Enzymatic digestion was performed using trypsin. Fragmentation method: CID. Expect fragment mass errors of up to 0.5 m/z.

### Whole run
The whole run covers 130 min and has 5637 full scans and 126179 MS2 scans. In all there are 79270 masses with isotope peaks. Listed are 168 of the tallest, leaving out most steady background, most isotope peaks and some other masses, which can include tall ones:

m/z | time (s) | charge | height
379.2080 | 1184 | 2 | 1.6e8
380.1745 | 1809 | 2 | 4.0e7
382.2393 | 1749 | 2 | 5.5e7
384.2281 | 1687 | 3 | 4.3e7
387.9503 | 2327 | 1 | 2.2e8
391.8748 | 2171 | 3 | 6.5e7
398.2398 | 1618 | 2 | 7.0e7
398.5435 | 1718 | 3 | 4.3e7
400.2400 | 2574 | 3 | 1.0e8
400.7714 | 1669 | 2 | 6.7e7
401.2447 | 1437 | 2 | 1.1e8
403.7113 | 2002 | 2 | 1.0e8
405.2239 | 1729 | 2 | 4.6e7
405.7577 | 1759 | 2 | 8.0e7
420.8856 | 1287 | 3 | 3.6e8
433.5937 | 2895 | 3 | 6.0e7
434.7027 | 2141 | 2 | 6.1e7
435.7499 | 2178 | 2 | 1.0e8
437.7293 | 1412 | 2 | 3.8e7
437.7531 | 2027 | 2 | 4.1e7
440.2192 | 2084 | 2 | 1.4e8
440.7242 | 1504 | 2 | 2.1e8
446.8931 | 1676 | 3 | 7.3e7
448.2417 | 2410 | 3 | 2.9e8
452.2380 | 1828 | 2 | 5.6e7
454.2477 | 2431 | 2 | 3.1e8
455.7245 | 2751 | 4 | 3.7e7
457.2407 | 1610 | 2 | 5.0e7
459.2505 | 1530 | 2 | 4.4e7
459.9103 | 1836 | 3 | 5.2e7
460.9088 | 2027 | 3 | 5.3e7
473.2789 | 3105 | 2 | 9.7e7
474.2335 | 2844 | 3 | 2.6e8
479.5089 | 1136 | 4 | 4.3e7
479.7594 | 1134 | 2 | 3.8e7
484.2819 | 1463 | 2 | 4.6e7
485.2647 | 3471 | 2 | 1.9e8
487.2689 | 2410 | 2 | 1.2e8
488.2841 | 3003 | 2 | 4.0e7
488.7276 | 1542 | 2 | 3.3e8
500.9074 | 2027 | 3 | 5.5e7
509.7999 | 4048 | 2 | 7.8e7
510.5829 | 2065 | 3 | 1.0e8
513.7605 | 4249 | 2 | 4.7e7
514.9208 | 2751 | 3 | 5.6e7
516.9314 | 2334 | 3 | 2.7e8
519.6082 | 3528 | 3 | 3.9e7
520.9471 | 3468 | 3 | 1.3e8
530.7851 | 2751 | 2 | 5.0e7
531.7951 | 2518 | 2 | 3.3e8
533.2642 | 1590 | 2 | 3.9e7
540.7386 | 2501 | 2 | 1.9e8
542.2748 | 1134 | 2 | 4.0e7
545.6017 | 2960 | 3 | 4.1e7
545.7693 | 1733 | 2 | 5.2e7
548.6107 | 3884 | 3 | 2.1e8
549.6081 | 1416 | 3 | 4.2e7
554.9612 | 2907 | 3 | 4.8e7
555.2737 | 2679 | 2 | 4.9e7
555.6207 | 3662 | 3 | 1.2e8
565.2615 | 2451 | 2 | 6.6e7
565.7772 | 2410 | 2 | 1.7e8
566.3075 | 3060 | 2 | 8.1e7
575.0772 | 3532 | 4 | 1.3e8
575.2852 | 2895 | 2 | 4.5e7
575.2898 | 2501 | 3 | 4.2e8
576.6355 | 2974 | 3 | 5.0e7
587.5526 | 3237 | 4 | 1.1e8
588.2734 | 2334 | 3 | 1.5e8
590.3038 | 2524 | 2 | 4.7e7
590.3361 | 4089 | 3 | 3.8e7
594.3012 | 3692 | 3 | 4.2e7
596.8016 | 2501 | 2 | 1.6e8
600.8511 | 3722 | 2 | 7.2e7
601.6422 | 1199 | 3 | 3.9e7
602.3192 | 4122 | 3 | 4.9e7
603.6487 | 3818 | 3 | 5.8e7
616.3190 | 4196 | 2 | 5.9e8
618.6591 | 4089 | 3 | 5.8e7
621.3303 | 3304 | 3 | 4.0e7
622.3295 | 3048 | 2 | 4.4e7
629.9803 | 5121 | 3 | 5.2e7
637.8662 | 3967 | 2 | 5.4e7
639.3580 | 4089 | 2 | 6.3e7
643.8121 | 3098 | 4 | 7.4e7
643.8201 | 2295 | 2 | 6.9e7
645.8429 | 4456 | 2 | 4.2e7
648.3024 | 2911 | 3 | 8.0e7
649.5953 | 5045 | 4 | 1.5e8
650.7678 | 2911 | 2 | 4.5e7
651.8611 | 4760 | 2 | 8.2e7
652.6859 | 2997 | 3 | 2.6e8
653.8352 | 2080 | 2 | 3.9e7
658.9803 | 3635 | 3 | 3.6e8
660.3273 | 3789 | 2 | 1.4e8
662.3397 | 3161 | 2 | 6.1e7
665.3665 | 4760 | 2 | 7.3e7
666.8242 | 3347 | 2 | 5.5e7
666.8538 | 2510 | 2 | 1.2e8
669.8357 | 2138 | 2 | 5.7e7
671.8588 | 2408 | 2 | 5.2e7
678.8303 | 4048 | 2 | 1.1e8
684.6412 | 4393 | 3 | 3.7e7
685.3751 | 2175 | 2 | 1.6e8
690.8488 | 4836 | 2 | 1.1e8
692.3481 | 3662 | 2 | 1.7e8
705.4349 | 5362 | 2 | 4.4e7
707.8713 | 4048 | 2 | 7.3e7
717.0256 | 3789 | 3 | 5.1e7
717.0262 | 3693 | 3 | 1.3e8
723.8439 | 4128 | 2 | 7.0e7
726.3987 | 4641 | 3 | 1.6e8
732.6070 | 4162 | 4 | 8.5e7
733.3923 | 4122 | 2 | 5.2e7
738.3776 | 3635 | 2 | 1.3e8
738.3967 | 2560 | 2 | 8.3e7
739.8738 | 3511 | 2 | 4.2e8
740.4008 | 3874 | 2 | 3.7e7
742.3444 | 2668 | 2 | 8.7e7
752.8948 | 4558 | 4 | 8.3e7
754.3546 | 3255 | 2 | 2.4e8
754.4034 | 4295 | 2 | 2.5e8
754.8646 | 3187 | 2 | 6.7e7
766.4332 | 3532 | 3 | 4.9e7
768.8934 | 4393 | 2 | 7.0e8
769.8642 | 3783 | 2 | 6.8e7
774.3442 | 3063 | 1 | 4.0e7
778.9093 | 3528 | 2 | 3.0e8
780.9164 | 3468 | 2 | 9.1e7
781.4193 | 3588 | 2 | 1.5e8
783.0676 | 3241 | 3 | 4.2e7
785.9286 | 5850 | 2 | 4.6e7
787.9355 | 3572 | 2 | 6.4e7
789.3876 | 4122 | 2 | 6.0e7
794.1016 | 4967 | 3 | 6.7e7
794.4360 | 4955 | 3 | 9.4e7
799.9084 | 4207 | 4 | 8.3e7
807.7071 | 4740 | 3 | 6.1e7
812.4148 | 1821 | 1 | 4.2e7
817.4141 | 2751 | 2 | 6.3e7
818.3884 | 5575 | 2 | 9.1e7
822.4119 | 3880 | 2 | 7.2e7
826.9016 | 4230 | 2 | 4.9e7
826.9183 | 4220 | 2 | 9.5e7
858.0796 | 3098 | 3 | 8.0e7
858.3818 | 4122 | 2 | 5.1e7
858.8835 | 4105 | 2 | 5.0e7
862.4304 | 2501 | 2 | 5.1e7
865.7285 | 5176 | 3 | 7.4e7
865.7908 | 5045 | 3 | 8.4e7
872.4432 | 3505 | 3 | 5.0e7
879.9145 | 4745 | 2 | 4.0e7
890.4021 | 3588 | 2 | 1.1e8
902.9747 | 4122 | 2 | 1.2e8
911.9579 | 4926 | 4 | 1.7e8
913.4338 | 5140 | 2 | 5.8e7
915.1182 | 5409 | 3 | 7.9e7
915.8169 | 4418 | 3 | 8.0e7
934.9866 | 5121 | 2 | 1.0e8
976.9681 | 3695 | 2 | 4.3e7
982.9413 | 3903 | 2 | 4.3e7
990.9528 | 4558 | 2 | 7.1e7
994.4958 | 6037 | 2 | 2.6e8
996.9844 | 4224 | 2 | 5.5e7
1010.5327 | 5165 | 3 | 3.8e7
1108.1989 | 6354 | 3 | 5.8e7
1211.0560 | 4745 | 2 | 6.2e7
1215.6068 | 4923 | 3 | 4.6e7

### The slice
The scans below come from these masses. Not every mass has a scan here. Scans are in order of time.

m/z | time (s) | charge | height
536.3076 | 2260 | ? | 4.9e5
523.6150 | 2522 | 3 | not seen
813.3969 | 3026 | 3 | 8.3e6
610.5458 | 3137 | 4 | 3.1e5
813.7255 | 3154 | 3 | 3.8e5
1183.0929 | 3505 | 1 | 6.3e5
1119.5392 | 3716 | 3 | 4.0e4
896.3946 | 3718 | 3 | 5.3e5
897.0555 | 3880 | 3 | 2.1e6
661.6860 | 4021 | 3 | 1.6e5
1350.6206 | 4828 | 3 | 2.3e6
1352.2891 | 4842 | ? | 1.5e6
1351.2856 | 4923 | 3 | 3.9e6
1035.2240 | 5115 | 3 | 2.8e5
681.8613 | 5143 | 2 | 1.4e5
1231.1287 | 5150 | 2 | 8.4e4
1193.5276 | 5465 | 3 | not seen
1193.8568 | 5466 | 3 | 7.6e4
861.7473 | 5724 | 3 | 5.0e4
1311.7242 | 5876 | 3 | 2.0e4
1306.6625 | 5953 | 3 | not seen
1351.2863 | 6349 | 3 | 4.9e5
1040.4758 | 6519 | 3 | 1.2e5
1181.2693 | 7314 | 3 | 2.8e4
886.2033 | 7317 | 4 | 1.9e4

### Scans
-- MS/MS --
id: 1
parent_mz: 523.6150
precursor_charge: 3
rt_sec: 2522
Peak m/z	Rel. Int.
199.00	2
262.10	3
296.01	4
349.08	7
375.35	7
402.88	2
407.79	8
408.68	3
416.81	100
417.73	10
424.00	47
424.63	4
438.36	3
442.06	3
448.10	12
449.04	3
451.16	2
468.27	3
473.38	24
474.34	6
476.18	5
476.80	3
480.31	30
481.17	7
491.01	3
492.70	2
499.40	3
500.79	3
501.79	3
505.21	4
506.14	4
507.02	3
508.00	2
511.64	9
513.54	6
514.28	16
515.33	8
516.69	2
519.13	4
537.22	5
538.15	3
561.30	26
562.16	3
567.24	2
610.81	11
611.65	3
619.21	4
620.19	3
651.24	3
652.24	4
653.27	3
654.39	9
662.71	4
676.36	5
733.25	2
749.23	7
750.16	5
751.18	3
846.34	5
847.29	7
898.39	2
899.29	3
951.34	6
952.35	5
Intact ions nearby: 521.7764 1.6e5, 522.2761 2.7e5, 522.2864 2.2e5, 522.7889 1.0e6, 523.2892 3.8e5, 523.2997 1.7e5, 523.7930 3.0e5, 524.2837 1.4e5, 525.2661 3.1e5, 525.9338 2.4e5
Candidate: VPVPAETQEVAVSSR, fairly high
Matched peaks: y2 at 262.10 | b3 at 296.01 | y3 at 349.08 | y4 at 448.10 | y4+i at 449.04 | y5 at 519.13 | b11^2 at 561.30 | b12^2 at 610.81 | b13^2 at 654.39 | b9 at 951.34

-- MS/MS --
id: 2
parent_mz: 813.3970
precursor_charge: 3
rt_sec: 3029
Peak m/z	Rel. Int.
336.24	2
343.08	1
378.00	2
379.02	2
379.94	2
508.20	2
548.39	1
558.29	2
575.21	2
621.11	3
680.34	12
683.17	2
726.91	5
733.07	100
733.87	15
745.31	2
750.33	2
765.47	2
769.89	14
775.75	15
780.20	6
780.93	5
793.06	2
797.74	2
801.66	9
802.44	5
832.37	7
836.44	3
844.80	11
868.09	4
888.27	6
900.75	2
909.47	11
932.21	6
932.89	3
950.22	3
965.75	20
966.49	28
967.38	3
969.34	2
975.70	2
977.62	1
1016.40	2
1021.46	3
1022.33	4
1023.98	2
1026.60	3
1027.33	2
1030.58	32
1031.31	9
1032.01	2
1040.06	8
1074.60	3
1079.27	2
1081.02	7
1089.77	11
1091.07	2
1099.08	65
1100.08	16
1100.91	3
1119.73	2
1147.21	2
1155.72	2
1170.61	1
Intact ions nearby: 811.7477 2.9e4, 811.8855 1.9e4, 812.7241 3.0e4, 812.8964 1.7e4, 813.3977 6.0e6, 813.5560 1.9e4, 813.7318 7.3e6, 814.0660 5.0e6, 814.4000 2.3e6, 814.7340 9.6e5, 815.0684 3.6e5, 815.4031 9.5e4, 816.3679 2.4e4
Candidate: IQHELEEAEERADIAESQVNK, low; alternatively LQHELEEAEERADIAESQVNK, low
These differ only by I and L, which have the same mass.
Matched peaks for the leading candidate: b4 at 508.20 | y5 at 575.21 | y12^2 at 680.34 | b11^2 at 683.17 | y19^3 at 733.07 | y20-H2O^3 at 769.89 | b13^2 or y20^3 at 775.75 | b14^2 at 832.37 | y15^2 at 844.80 | b15^2 at 868.09 | y16^2 at 909.47 | y17^2 at 965.75 | y18^2 at 1030.58 | b18^2 at 1040.06 | y10 at 1074.60 | b19^2 at 1089.77 | y19^2 at 1099.08

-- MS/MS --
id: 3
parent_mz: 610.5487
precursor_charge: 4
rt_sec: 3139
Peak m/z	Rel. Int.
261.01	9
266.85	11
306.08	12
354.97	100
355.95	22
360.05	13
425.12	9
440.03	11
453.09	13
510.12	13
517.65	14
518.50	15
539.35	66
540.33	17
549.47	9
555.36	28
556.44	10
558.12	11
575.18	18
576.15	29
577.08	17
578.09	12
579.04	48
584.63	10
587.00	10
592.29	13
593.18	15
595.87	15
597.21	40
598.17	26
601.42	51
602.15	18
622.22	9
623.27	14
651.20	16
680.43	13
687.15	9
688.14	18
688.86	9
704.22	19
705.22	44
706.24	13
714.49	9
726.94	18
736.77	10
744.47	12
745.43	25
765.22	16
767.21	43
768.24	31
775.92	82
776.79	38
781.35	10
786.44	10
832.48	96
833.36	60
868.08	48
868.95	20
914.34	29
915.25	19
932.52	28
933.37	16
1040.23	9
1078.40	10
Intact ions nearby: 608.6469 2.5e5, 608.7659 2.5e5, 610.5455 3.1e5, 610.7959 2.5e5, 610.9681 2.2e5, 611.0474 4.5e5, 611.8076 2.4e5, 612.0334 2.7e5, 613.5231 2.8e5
Candidate: IQHELEEAEERADIAESQ(+0.98)VNK, low; alternatively LQHELEEAEERADIAESQ(+0.98)VNK, low; alternatively IQHELEEAEERADIAESQVNK isolated at M+1, very low; alternatively IQHELEEAEERADIAESQVN(+0.98)K, very low
Matched peaks for the leading candidate: y2 at 261.01 | y3 at 360.05 | y5 at 576.15 | b15^3 at 579.04 | y6 at 705.22 | y6+i at 706.24 | y13^2 at 745.43 | b13^2 at 775.92 | b14^2 at 832.48 | b15^2 at 868.08 | b16^2 at 932.52

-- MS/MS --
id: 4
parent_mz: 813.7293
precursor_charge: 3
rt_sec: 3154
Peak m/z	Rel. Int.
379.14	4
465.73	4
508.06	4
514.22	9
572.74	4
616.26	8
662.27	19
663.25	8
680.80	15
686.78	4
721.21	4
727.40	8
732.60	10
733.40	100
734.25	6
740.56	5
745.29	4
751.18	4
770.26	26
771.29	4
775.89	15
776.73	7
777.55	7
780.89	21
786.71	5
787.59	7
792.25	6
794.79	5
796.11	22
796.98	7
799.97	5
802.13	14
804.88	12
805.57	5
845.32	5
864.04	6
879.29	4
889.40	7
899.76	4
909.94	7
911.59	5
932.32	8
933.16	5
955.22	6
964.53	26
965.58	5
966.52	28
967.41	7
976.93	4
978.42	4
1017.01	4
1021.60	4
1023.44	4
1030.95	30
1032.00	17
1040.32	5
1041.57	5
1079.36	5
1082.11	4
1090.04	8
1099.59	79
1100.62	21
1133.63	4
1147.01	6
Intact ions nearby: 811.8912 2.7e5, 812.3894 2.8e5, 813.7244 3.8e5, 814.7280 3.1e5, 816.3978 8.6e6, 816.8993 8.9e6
Candidate: IQHELEEAEERADIAESQ(+0.98)VNK, low; alternatively LQHELEEAEERADIAESQ(+0.98)VNK, low; alternatively IQHELEEAEERADIAESQVN(+0.98)K, very low
Matched peaks for the leading candidate: b3 at 379.14 | y12^2 at 680.80 | b19^3 or y19-H2O^3 at 727.40 | y19^3 or b6-NH3 at 733.40 | b13^2 at 775.89 | y14^2 at 780.89 | b7 at 879.29 | y8 at 889.40 | y16^2 at 909.94 | y17^2 at 966.52 | y18^2 at 1030.95 | b9 at 1079.36 | b19^2 at 1090.04 | y19^2 at 1099.59 | b20^2 at 1147.01

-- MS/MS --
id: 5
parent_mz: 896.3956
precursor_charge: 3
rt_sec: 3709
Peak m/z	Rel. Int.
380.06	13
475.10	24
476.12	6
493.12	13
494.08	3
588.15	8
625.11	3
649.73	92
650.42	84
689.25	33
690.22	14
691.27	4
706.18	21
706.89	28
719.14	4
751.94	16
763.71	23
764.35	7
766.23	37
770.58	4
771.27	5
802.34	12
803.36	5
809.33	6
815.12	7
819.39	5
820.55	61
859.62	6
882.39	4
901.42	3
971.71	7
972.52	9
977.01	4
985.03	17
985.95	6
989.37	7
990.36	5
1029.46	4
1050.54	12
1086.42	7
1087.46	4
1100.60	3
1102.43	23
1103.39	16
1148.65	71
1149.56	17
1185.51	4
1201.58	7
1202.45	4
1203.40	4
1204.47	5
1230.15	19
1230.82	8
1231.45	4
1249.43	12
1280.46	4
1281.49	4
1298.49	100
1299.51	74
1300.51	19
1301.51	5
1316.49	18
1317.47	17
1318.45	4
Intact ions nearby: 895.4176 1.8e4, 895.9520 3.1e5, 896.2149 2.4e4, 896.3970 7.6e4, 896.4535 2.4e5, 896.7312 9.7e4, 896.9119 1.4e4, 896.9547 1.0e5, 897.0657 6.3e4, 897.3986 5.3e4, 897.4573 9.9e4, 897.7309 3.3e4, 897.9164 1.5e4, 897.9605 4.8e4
Candidate: VEYPVMYSTDPENGHMFNC(+57.02)IQR, fairly high
Matched peaks: b5 at 588.15 | b12^2 at 706.18 | y12^2 at 751.94 | b13^2 at 763.71 | y19^3 at 766.23 | y13^2 at 809.33 | y6-H2O at 819.39 | y20^3 at 820.55 | b7 at 882.39 | y16^2 at 985.03 | y17^2 at 1050.54 | y19^2 at 1148.65 | b10 at 1185.51 | y20^2 at 1230.15

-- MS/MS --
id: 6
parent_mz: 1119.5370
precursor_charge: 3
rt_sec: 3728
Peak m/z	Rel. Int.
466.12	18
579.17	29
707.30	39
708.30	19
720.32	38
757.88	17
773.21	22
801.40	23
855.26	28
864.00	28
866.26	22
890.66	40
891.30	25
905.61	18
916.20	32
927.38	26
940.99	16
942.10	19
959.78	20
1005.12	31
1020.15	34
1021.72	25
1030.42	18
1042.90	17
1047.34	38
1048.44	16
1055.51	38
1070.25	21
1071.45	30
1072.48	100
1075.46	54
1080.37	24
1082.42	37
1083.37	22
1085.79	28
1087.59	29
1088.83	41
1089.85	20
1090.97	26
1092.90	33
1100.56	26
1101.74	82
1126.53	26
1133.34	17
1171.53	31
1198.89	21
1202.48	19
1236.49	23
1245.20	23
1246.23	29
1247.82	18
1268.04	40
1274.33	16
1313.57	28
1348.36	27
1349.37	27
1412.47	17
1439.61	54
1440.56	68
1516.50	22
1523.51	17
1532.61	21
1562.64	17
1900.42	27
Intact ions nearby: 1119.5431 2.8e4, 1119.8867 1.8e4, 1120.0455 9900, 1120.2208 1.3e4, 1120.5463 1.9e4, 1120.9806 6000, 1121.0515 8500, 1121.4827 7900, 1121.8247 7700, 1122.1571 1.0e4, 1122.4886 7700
Candidate: AFQFVETHGEVCPANWTPESPTIKPSPTASK, fairly high
Matched peaks: y14^2 at 720.32 | y16^2 at 864.00 | b17^2 at 959.78 | y19^2 at 1005.12 | b19^2 at 1072.48 | y11 at 1126.53 | y24^2 at 1268.04 | y14 at 1439.61 | b14 at 1516.50 | b29^2 at 1562.64

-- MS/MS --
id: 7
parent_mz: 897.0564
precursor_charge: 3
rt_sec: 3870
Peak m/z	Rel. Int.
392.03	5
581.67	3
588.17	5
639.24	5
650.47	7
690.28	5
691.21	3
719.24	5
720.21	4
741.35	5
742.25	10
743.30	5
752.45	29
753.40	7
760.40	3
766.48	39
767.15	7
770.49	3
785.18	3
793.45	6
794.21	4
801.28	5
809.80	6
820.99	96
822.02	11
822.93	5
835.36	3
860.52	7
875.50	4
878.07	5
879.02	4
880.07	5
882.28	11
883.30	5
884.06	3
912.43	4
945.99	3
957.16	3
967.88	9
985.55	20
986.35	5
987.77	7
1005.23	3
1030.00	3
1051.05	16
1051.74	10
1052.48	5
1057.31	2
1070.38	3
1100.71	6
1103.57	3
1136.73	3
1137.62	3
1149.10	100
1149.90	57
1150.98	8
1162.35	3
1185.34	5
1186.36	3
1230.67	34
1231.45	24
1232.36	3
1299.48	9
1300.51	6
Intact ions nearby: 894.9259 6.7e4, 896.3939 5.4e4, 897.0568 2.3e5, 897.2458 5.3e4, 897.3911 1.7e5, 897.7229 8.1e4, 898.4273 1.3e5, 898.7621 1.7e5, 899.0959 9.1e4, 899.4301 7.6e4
Candidate: VEYPVMYSTDPEN(+0.98)GHMFNC(+57.02)IQR isolated at M+1, fairly high
Matched peaks: b5 at 588.17 | y5 at 690.28 | y5+i at 691.21 | b6 at 719.24 | y12^2 at 752.45 | y19^3 at 766.48 | y13^2 at 809.80 | y20^3 at 820.99 | y14^2 at 860.52 | b7 at 882.28 | b7+i at 883.30 | y16^2 at 985.55 | y17^2 at 1051.05 | b9-H2O at 1052.48 | b9 at 1070.38 | y18^2 at 1100.71 | y19^2 at 1149.10 | y20^2 at 1230.67

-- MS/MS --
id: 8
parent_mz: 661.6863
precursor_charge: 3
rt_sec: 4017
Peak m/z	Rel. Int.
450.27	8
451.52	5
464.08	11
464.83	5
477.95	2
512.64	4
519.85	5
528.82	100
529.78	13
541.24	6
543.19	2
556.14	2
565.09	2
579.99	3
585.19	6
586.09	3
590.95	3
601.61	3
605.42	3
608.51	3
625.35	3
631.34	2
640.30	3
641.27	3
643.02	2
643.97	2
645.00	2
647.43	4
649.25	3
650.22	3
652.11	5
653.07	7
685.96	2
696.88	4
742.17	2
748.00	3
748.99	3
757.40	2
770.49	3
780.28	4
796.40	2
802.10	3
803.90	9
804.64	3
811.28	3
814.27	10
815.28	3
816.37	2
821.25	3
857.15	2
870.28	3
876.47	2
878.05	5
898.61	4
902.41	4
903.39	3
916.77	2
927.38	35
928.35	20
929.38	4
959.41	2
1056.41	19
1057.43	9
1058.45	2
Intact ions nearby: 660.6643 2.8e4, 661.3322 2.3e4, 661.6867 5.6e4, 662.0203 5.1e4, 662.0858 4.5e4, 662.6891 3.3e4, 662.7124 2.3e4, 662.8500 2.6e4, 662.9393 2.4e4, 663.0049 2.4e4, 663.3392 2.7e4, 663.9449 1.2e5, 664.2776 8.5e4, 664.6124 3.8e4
Candidate: LDHTLYALPGPTIEDLSK, fairly high
Matched peaks: b8^2 at 464.08 | y10^2 at 528.82 | b7 at 814.27 | b7+i at 815.28 | y8 at 902.41 | y8+i at 903.39 | b8 at 927.38 | b8+i at 928.35 | y9 at 959.41 | y10 at 1056.41 | y10+i at 1057.43

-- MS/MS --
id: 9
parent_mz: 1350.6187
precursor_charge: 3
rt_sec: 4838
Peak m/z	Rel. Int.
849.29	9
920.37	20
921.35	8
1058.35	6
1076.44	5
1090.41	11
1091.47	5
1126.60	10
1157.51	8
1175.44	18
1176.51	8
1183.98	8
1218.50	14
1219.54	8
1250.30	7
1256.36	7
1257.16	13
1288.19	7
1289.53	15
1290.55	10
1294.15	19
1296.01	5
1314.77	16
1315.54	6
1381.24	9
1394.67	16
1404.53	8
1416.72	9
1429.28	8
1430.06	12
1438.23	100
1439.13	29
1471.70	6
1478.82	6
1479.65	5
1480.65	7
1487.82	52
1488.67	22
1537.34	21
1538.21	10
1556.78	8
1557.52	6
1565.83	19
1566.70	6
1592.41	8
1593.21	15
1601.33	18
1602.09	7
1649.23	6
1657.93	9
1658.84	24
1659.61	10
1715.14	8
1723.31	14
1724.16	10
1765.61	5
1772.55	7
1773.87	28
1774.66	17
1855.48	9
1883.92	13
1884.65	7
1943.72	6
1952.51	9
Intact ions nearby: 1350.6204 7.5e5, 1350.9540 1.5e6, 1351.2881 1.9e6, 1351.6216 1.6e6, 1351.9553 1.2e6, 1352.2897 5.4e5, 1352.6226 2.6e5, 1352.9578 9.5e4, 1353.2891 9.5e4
Candidate: GILGYTEDQVVSC(+57.02)DFNSNSHSSTFDAGAGIALNDNFVK, high
Matched peaks: y7 or b8 at 849.29 | y8 at 920.37 | y8+i at 921.35 | b10-H2O at 1058.35 | b10 at 1076.44 | y10 at 1090.41 | y10+i at 1091.47 | y22^2 at 1126.60 | b11-H2O at 1157.51 | b11 at 1175.44 | b11+i at 1176.51 | y23^2 at 1183.98 | y12 at 1218.50 | y12+i at 1219.54 | y24^2 at 1257.16 | y13 at 1289.53 | y13+i at 1290.55 | y36^3 at 1294.15 | y25^2 or b24-H2O^2 at 1314.77 | b25^2 at 1381.24 | y26^2 at 1394.67 | y14 or b13-H2O at 1404.53 | b26^2 at 1416.72 | y27^2 at 1438.23 | b28^2 at 1480.65 | y28^2 at 1487.82 | y29^2 at 1537.34 | b30^2 at 1565.83 | y30^2 or b31^2 at 1601.33 | b32^2 at 1657.93 | y31^2 at 1658.84 | b33^2 at 1715.14 | y32^2 at 1723.31 | y33^2 at 1773.87 | y34^2 at 1855.48 | y35^2 at 1883.92 | b37^2 at 1952.51

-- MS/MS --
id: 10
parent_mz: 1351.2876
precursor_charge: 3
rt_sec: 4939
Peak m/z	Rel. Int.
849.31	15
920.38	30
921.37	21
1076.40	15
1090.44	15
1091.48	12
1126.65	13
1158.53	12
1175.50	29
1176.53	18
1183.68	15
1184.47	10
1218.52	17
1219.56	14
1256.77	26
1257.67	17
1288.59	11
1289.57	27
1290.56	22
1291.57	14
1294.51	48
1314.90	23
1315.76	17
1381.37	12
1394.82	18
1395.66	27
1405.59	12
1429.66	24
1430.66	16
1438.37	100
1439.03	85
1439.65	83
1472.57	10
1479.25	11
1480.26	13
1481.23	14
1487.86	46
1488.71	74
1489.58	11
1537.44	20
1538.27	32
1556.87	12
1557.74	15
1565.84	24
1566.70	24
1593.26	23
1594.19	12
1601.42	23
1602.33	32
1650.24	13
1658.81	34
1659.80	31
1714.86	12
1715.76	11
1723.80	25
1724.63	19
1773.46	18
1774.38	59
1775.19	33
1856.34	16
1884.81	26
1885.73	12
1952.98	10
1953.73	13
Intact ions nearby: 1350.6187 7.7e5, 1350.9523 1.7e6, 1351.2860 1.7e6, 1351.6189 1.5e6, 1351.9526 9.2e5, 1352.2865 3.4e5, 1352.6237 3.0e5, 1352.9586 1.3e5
Candidate: GILGYTEDQVVSC(+57.02)DFN(+0.98)SNSHSSTFDAGAGIALN(+0.98)DNFVK, very low; alternatively GILGYTEDQVVSC(+57.02)DFNSN(+0.98)SHSSTFDAGAGIALN(+0.98)DNFVK, very low; alternatively GILGYTEDQVVSC(+57.02)DFN(+0.98)SN(+0.98)SHSSTFDAGAGIALNDNFVK, very low; alternatively GILGYTEDQVVSC(+57.02)DFN(+0.98)SNSHSSTFDAGAGIALNDN(+0.98)FVK, very low
Too few site-determining ions to place the modification firmly.
Matched peaks for the leading candidate: b8 at 849.31 | b10 at 1076.40 | b11-NH3 at 1158.53 | b11 at 1175.50 | b11+i at 1176.53 | y33^3 at 1183.68 | y26^2 at 1395.66 | y14 or b13-NH3 at 1405.59 | y27^2 at 1439.03 | b28^2 at 1481.23 | y28^2 at 1488.71 | y29^2 at 1538.27 | y30^2 at 1602.33 | y17-NH3 at 1723.80 | y17-NH3+i at 1724.63 | b34^2 at 1773.46 | y34^2 at 1856.34 | y35^2 at 1884.81 | b37^2 at 1953.73

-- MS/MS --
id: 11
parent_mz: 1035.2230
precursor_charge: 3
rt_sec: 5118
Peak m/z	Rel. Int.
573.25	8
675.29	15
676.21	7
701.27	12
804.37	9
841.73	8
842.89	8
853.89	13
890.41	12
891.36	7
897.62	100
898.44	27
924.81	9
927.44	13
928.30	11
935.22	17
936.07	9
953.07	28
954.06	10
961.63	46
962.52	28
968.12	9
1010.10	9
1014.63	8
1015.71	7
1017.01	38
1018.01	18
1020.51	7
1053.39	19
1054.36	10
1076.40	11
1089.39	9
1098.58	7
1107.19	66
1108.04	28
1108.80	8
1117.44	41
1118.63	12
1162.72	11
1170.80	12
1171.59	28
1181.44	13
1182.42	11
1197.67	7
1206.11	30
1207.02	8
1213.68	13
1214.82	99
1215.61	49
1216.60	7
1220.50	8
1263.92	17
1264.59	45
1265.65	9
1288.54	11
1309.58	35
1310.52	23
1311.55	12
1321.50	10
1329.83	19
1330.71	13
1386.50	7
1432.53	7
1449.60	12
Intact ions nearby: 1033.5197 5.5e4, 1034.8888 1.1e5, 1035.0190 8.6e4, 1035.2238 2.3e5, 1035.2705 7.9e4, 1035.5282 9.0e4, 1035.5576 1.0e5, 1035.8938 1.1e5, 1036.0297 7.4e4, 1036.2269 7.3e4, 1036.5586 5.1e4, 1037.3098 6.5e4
Candidate: AFLLMVSQYQQPQENEVAVLLKPISEK isolated at M+1, fairly high
Matched peaks: y5 at 573.25 | b6 at 675.29 | b6+i at 676.21 | y6 at 701.27 | b8 at 890.41 | b8+i at 891.36 | y16^2 at 897.62 | y8 at 927.44 | y17^2 at 961.63 | b9 at 1053.39 | b9+i at 1054.36 | y19^2 at 1107.19 | y20^2 at 1171.59 | b10 at 1181.44 | b10+i at 1182.42 | y21^2 at 1214.82 | y22^2 at 1264.59 | b11 at 1309.58 | b11+i at 1310.52 | y23^2 at 1329.83 | y24^2 at 1386.50

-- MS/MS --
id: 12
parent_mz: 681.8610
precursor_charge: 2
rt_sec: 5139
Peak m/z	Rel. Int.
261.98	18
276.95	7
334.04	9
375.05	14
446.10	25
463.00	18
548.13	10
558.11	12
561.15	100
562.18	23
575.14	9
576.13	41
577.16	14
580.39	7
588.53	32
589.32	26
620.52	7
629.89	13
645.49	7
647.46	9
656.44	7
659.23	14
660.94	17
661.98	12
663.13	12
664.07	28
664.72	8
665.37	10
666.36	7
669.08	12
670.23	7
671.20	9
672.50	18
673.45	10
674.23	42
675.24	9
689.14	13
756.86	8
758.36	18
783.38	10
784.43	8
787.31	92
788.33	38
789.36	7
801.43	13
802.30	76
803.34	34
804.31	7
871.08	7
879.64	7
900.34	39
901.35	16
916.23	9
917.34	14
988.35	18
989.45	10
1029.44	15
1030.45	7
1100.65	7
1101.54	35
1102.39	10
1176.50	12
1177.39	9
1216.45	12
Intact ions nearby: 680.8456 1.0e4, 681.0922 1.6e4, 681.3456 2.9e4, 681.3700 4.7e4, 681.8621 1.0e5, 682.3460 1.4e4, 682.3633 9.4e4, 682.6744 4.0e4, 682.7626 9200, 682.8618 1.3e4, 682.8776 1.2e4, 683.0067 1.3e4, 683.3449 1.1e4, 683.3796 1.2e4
Candidate: FLEGLEDLEGLK, fairly high
Matched peaks: y4 at 446.10 | y6-H2O at 656.44 | b6-H2O at 671.20 | y6 at 674.23 | y6+i at 675.24 | b6 at 689.14 | y7 at 803.34 | y8 at 916.23 | b8 at 917.34 | b11 at 1216.45

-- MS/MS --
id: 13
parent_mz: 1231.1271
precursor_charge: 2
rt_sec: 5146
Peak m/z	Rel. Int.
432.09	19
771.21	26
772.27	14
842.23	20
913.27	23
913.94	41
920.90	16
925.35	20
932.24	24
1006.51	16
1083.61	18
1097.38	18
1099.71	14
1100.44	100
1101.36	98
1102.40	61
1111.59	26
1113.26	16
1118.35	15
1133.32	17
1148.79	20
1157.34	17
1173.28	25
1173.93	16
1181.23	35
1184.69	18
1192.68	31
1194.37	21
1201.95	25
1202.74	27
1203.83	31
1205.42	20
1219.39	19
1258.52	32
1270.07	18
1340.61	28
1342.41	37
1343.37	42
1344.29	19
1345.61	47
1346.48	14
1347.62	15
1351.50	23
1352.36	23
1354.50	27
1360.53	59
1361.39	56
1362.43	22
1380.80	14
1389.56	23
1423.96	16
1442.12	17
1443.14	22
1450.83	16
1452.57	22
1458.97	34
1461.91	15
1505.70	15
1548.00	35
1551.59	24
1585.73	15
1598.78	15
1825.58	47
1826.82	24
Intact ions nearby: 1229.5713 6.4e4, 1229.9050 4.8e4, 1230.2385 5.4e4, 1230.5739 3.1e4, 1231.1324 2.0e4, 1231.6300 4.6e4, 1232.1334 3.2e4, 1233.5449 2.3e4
Candidate: GSDVILQC(+57.02)EISGTPPFEVVWVK isolated at M+1, medium
Matched peaks: y3 at 432.09 | b10-H2O at 1097.38 | y9 at 1100.44 | y11 at 1258.52 | b13-H2O at 1342.41 | y12 at 1345.61 | y12+i at 1346.48 | b13 at 1360.53 | b13+i at 1361.39 | y13 at 1458.97

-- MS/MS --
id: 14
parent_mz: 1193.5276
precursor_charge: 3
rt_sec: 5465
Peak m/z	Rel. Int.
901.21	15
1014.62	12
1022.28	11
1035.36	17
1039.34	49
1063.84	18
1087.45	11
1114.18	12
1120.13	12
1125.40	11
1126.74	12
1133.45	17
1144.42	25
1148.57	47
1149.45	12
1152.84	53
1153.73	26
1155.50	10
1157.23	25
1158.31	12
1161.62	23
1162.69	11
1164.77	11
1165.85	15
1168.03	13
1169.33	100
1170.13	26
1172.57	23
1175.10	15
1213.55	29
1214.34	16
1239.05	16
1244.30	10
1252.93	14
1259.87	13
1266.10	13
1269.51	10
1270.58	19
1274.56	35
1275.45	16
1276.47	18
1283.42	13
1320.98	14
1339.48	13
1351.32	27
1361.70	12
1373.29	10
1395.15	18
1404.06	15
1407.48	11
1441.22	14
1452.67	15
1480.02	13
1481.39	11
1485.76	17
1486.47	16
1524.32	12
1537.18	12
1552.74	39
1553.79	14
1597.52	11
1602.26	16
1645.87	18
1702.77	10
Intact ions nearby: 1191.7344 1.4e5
Candidate: QFTGPEIQFLLSC(+57.02)SEADENEMINC(+57.02)EEFANR, fairly high
Matched peaks: y8 at 1039.34 | b20^2 at 1148.57 | y19^2 at 1152.84 | b10 at 1161.62 | b10+i at 1162.69 | y21^2 at 1266.10 | b22^2 at 1270.58 | b11 at 1274.56 | b11+i at 1275.45 | y10 at 1283.42 | y22^2 at 1339.48 | b12 at 1361.70 | b24^2 at 1407.48 | b28^2 at 1645.87 | b29^2 at 1702.77

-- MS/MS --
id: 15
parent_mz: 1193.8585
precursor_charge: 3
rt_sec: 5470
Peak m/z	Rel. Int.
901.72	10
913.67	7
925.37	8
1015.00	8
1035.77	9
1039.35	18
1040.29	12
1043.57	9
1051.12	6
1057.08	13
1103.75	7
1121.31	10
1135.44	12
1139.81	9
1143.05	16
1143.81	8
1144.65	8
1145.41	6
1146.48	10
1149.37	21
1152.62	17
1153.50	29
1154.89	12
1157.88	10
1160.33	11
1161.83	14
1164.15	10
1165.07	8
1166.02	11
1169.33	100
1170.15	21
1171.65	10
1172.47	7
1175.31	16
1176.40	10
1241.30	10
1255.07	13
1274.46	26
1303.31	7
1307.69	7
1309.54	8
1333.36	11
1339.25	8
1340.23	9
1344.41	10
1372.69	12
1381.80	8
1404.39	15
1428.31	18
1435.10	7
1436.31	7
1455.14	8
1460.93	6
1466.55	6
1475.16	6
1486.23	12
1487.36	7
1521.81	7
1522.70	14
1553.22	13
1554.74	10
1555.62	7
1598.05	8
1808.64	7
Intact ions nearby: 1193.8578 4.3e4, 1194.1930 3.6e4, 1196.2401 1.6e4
Candidate: QFTGPEIQFLLSC(+57.02)SEADENEMINC(+57.02)EEFANR isolated at M+1, low; alternatively QFTGPEIQFLLSC(+57.02)SEADEN(+0.98)EMINC(+57.02)EEFANR, very low
A deamidated peptide is hard to tell from a heavier isotope of the unmodified one.
Matched peaks for the leading candidate: y7 at 925.37 | y8 at 1039.35 | y8+i at 1040.29 | y9-NH3 at 1135.44 | y9 at 1152.62 | b13 at 1521.81

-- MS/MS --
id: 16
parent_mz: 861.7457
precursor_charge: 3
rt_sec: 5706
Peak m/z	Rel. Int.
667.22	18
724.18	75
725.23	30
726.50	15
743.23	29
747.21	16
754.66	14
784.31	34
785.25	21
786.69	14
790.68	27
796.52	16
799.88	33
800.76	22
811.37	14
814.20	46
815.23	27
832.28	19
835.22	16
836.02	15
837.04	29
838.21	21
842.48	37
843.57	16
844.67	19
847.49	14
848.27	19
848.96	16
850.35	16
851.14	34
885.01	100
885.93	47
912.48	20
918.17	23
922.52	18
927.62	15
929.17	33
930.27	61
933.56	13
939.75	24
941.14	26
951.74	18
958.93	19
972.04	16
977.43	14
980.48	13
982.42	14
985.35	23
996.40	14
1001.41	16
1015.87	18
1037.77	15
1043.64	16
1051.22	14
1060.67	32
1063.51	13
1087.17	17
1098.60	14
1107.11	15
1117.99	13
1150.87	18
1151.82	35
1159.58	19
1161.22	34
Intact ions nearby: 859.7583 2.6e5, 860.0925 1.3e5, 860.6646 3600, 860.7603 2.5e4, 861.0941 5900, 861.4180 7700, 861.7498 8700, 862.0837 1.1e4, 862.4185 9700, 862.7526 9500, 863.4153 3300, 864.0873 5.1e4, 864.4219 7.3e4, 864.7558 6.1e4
Candidate: LFEYGGFPPEANYLFLGDYVDR isolated at M+1, very low
Matched peaks: y5 or b6 at 667.22 | y6 at 724.18 | y6+i at 725.23 | b13^2 at 743.23 | b14^2 at 799.88 | b7 at 814.20 | b7+i at 815.23 | y15^2 at 885.01 | b16^2 at 930.27 | b18^2 or y18^2 at 1015.87 | y20^2 at 1161.22

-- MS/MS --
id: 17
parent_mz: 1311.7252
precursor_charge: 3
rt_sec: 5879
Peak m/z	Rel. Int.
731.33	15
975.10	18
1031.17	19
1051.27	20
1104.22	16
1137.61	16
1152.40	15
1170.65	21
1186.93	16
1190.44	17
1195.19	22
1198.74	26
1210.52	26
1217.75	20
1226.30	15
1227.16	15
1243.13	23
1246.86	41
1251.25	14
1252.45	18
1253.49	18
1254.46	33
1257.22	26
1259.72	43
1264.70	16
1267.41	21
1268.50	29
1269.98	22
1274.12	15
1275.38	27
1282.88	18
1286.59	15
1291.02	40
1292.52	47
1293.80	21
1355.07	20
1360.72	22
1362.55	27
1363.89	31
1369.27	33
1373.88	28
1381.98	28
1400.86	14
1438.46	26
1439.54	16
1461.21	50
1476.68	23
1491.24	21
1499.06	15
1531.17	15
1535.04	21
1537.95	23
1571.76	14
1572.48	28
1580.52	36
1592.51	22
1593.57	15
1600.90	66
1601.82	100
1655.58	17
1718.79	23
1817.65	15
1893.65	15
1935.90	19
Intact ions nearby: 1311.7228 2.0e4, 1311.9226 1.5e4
Candidate: LFVEEIPVEIIRPPQDILEAPGADVIFLAELNKDK isolated at M+2, low
Matched peaks: b6 at 731.33 | y22^2 at 1198.74 | y23^2 at 1246.86 | b11 at 1282.88 | y25^2 at 1381.98 | y26^2 at 1438.46 | y29^2 at 1600.90

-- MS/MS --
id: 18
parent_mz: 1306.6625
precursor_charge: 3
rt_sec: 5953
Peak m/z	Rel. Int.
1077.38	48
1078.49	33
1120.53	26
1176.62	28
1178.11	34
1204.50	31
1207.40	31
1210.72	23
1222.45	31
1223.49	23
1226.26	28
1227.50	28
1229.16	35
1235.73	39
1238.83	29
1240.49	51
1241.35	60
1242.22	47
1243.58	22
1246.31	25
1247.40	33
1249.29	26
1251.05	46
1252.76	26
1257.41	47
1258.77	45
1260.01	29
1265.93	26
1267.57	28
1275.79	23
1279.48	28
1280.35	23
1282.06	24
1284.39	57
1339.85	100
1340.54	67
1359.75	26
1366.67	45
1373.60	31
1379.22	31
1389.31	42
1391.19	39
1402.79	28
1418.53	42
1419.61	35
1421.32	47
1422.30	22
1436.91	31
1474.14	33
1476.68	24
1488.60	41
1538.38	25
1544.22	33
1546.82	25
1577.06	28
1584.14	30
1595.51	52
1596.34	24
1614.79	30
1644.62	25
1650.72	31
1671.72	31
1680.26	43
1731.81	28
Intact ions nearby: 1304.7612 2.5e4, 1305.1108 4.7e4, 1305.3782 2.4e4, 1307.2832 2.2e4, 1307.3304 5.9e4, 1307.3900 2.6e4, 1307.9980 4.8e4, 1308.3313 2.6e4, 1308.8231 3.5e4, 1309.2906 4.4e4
Candidate: NAVGSVSNPSEVVGPITCIDSYGGPVIDLPLEYTEVVK, low
Matched peaks: y9 at 1077.38 | y9+i at 1078.49 | b13 at 1240.49 | b14-H2O at 1279.48 | b14-H2O+i at 1280.35 | y25^2 at 1339.85 | y26^2 at 1389.31 | y12 at 1418.53 | y12+i at 1419.61 | b29^2 at 1421.32 | y29^2 at 1546.82 | y30^2 at 1595.51 | y14 at 1614.79 | y15 at 1671.72

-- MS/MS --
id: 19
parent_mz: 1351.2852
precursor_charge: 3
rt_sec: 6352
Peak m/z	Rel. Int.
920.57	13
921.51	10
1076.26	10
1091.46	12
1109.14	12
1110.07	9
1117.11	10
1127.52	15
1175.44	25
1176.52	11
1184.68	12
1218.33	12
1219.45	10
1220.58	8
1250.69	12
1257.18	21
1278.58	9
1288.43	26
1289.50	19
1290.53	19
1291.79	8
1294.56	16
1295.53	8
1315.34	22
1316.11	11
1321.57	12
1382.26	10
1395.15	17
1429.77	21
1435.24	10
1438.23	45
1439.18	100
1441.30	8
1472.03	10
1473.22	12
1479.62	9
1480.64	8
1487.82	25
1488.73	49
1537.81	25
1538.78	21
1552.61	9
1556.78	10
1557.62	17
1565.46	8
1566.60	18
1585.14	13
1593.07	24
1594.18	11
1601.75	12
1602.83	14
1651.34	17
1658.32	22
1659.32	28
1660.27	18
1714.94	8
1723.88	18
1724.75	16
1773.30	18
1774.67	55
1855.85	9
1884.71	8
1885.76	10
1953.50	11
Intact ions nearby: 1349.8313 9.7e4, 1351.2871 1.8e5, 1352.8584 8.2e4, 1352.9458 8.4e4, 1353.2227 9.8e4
Candidate: GILGYTEDQVVSC(+57.02)DFNSNSHSSTFDAGAGIALN(+0.98)DNFVK isolated at M+1, low; alternatively GILGYTEDQVVSC(+57.02)DFNSN(+0.98)SHSSTFDAGAGIALN(+0.98)DNFVK, very low; alternatively GILGYTEDQVVSC(+57.02)DFNSN(+0.98)SHSSTFDAGAGIALNDN(+0.98)FVK, very low
Matched peaks for the leading candidate: b10 at 1076.26 | y10 at 1091.46 | b11 at 1175.44 | b11+i at 1176.52 | y13 at 1290.53 | y26^2 at 1395.15 | y27^2 at 1438.23 | y29^2 at 1537.81 | y15 at 1552.61 | b30-H2O^2 at 1556.78 | b30^2 at 1565.46 | y31^2 at 1659.32 | y32^2 at 1723.88 | y33^2 at 1774.67 | y34^2 at 1855.85 | y35^2 at 1884.71

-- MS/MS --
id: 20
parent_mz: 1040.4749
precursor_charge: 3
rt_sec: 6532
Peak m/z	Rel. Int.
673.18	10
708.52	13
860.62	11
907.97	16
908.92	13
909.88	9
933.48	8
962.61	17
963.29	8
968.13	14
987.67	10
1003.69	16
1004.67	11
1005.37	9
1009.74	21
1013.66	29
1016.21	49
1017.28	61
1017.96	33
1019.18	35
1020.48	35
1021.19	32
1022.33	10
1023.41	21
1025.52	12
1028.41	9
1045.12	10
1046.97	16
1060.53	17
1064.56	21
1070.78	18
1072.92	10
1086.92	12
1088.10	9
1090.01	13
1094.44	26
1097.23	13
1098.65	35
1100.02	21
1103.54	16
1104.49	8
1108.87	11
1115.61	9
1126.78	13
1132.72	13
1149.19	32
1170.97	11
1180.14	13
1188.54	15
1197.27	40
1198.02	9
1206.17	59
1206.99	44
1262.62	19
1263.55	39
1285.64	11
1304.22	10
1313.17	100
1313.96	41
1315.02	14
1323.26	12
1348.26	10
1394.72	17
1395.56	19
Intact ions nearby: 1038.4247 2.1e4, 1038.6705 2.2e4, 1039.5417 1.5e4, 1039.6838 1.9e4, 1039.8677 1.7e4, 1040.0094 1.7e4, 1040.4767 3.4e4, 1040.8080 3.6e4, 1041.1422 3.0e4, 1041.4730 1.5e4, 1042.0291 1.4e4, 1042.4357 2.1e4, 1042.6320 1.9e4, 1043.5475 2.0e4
Candidate: DTNYTLNTDSLDWALYDHLMDFLADR isolated at M+1, low
Matched peaks: b6 at 708.52 | b9-H2O at 1020.48 | y18^2 at 1098.65 | b19^2 at 1126.78 | y19^2 at 1149.19 | y20^2 at 1206.17 | y21^2 at 1262.62 | y22^2 at 1313.17 | b22^2 at 1323.26 | y23^2 at 1394.72 | y11 at 1395.56

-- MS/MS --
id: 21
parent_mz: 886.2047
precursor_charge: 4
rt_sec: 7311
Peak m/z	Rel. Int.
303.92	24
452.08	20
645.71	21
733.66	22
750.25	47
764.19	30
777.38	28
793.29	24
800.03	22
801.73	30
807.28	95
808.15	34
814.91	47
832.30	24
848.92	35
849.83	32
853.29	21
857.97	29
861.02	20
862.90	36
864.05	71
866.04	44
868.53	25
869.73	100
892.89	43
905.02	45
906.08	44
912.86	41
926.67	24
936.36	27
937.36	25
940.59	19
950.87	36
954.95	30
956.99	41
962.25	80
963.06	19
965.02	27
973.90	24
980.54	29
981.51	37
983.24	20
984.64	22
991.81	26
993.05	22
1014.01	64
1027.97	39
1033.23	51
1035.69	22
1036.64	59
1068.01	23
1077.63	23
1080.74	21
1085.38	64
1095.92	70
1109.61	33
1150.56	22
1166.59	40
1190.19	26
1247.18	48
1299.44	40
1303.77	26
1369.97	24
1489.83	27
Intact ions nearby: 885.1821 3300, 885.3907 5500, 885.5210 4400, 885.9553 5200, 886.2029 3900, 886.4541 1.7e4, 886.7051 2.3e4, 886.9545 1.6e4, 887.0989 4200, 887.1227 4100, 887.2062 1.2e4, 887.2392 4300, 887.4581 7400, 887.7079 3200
Candidate: NLIQLYAAIETSHEIILFMEYIEGGELFER, fairly high
Matched peaks: y2 at 303.92 | y6 at 750.25 | y7 at 807.28 | y7+i at 808.15 | b15^2 at 848.92 | y8 at 936.36 | b17^2 at 962.25 | b18^2 or y17-H2O^2 at 1035.69 | y27^3 at 1068.01 | b21^2 at 1247.18 | b22^2 at 1303.77 | b26^2 at 1489.83

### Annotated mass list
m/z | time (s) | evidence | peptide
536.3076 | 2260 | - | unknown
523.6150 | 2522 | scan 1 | VPVPAETQEVAVSSR
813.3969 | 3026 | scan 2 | IQHELEEAEERADIAESQVNK (I or L uncertain)
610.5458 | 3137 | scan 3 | IQHELEEAEERADIAESQ(+0.98)VNK (modification uncertain)
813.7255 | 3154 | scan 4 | IQHELEEAEERADIAESQ(+0.98)VNK (site uncertain)
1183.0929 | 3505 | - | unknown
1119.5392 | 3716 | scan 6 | AFQFVETHGEVCPANWTPESPTIKPSPTASK
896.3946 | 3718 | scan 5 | VEYPVMYSTDPENGHMFNC(+57.02)IQR
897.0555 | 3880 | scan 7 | VEYPVMYSTDPEN(+0.98)GHMFNC(+57.02)IQR isolated at M+1
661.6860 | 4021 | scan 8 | LDHTLYALPGPTIEDLSK
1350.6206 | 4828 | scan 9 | GILGYTEDQVVSC(+57.02)DFNSNSHSSTFDAGAGIALNDNFVK
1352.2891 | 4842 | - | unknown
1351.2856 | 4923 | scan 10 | GILGYTEDQVVSC(+57.02)DFN(+0.98)SNSHSSTFDAGAGIALN(+0.98)DNFVK (only a guess)
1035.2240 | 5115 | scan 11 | AFLLMVSQYQQPQENEVAVLLKPISEK isolated at M+1
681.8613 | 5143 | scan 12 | FLEGLEDLEGLK
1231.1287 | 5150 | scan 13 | GSDVILQC(+57.02)EISGTPPFEVVWVK isolated at M+1 (uncertain)
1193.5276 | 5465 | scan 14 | QFTGPEIQFLLSC(+57.02)SEADENEMINC(+57.02)EEFANR
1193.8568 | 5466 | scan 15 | QFTGPEIQFLLSC(+57.02)SEADENEMINC(+57.02)EEFANR isolated at M+1 (uncertain)
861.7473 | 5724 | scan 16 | LFEYGGFPPEANYLFLGDYVDR isolated at M+1 (only a guess)
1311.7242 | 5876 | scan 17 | LFVEEIPVEIIRPPQDILEAPGADVIFLAELNKDK isolated at M+2 (uncertain)
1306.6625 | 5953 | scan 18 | NAVGSVSNPSEVVGPITCIDSYGGPVIDLPLEYTEVVK (uncertain)
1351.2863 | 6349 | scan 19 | GILGYTEDQVVSC(+57.02)DFNSNSHSSTFDAGAGIALN(+0.98)DNFVK isolated at M+1 (uncertain)
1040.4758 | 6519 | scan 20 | DTNYTLNTDSLDWALYDHLMDFLADR isolated at M+1 (only a guess)
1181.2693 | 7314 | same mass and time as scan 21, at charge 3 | NLIQLYAAIETSHEIILFMEYIEGGELFER
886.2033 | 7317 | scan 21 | NLIQLYAAIETSHEIILFMEYIEGGELFER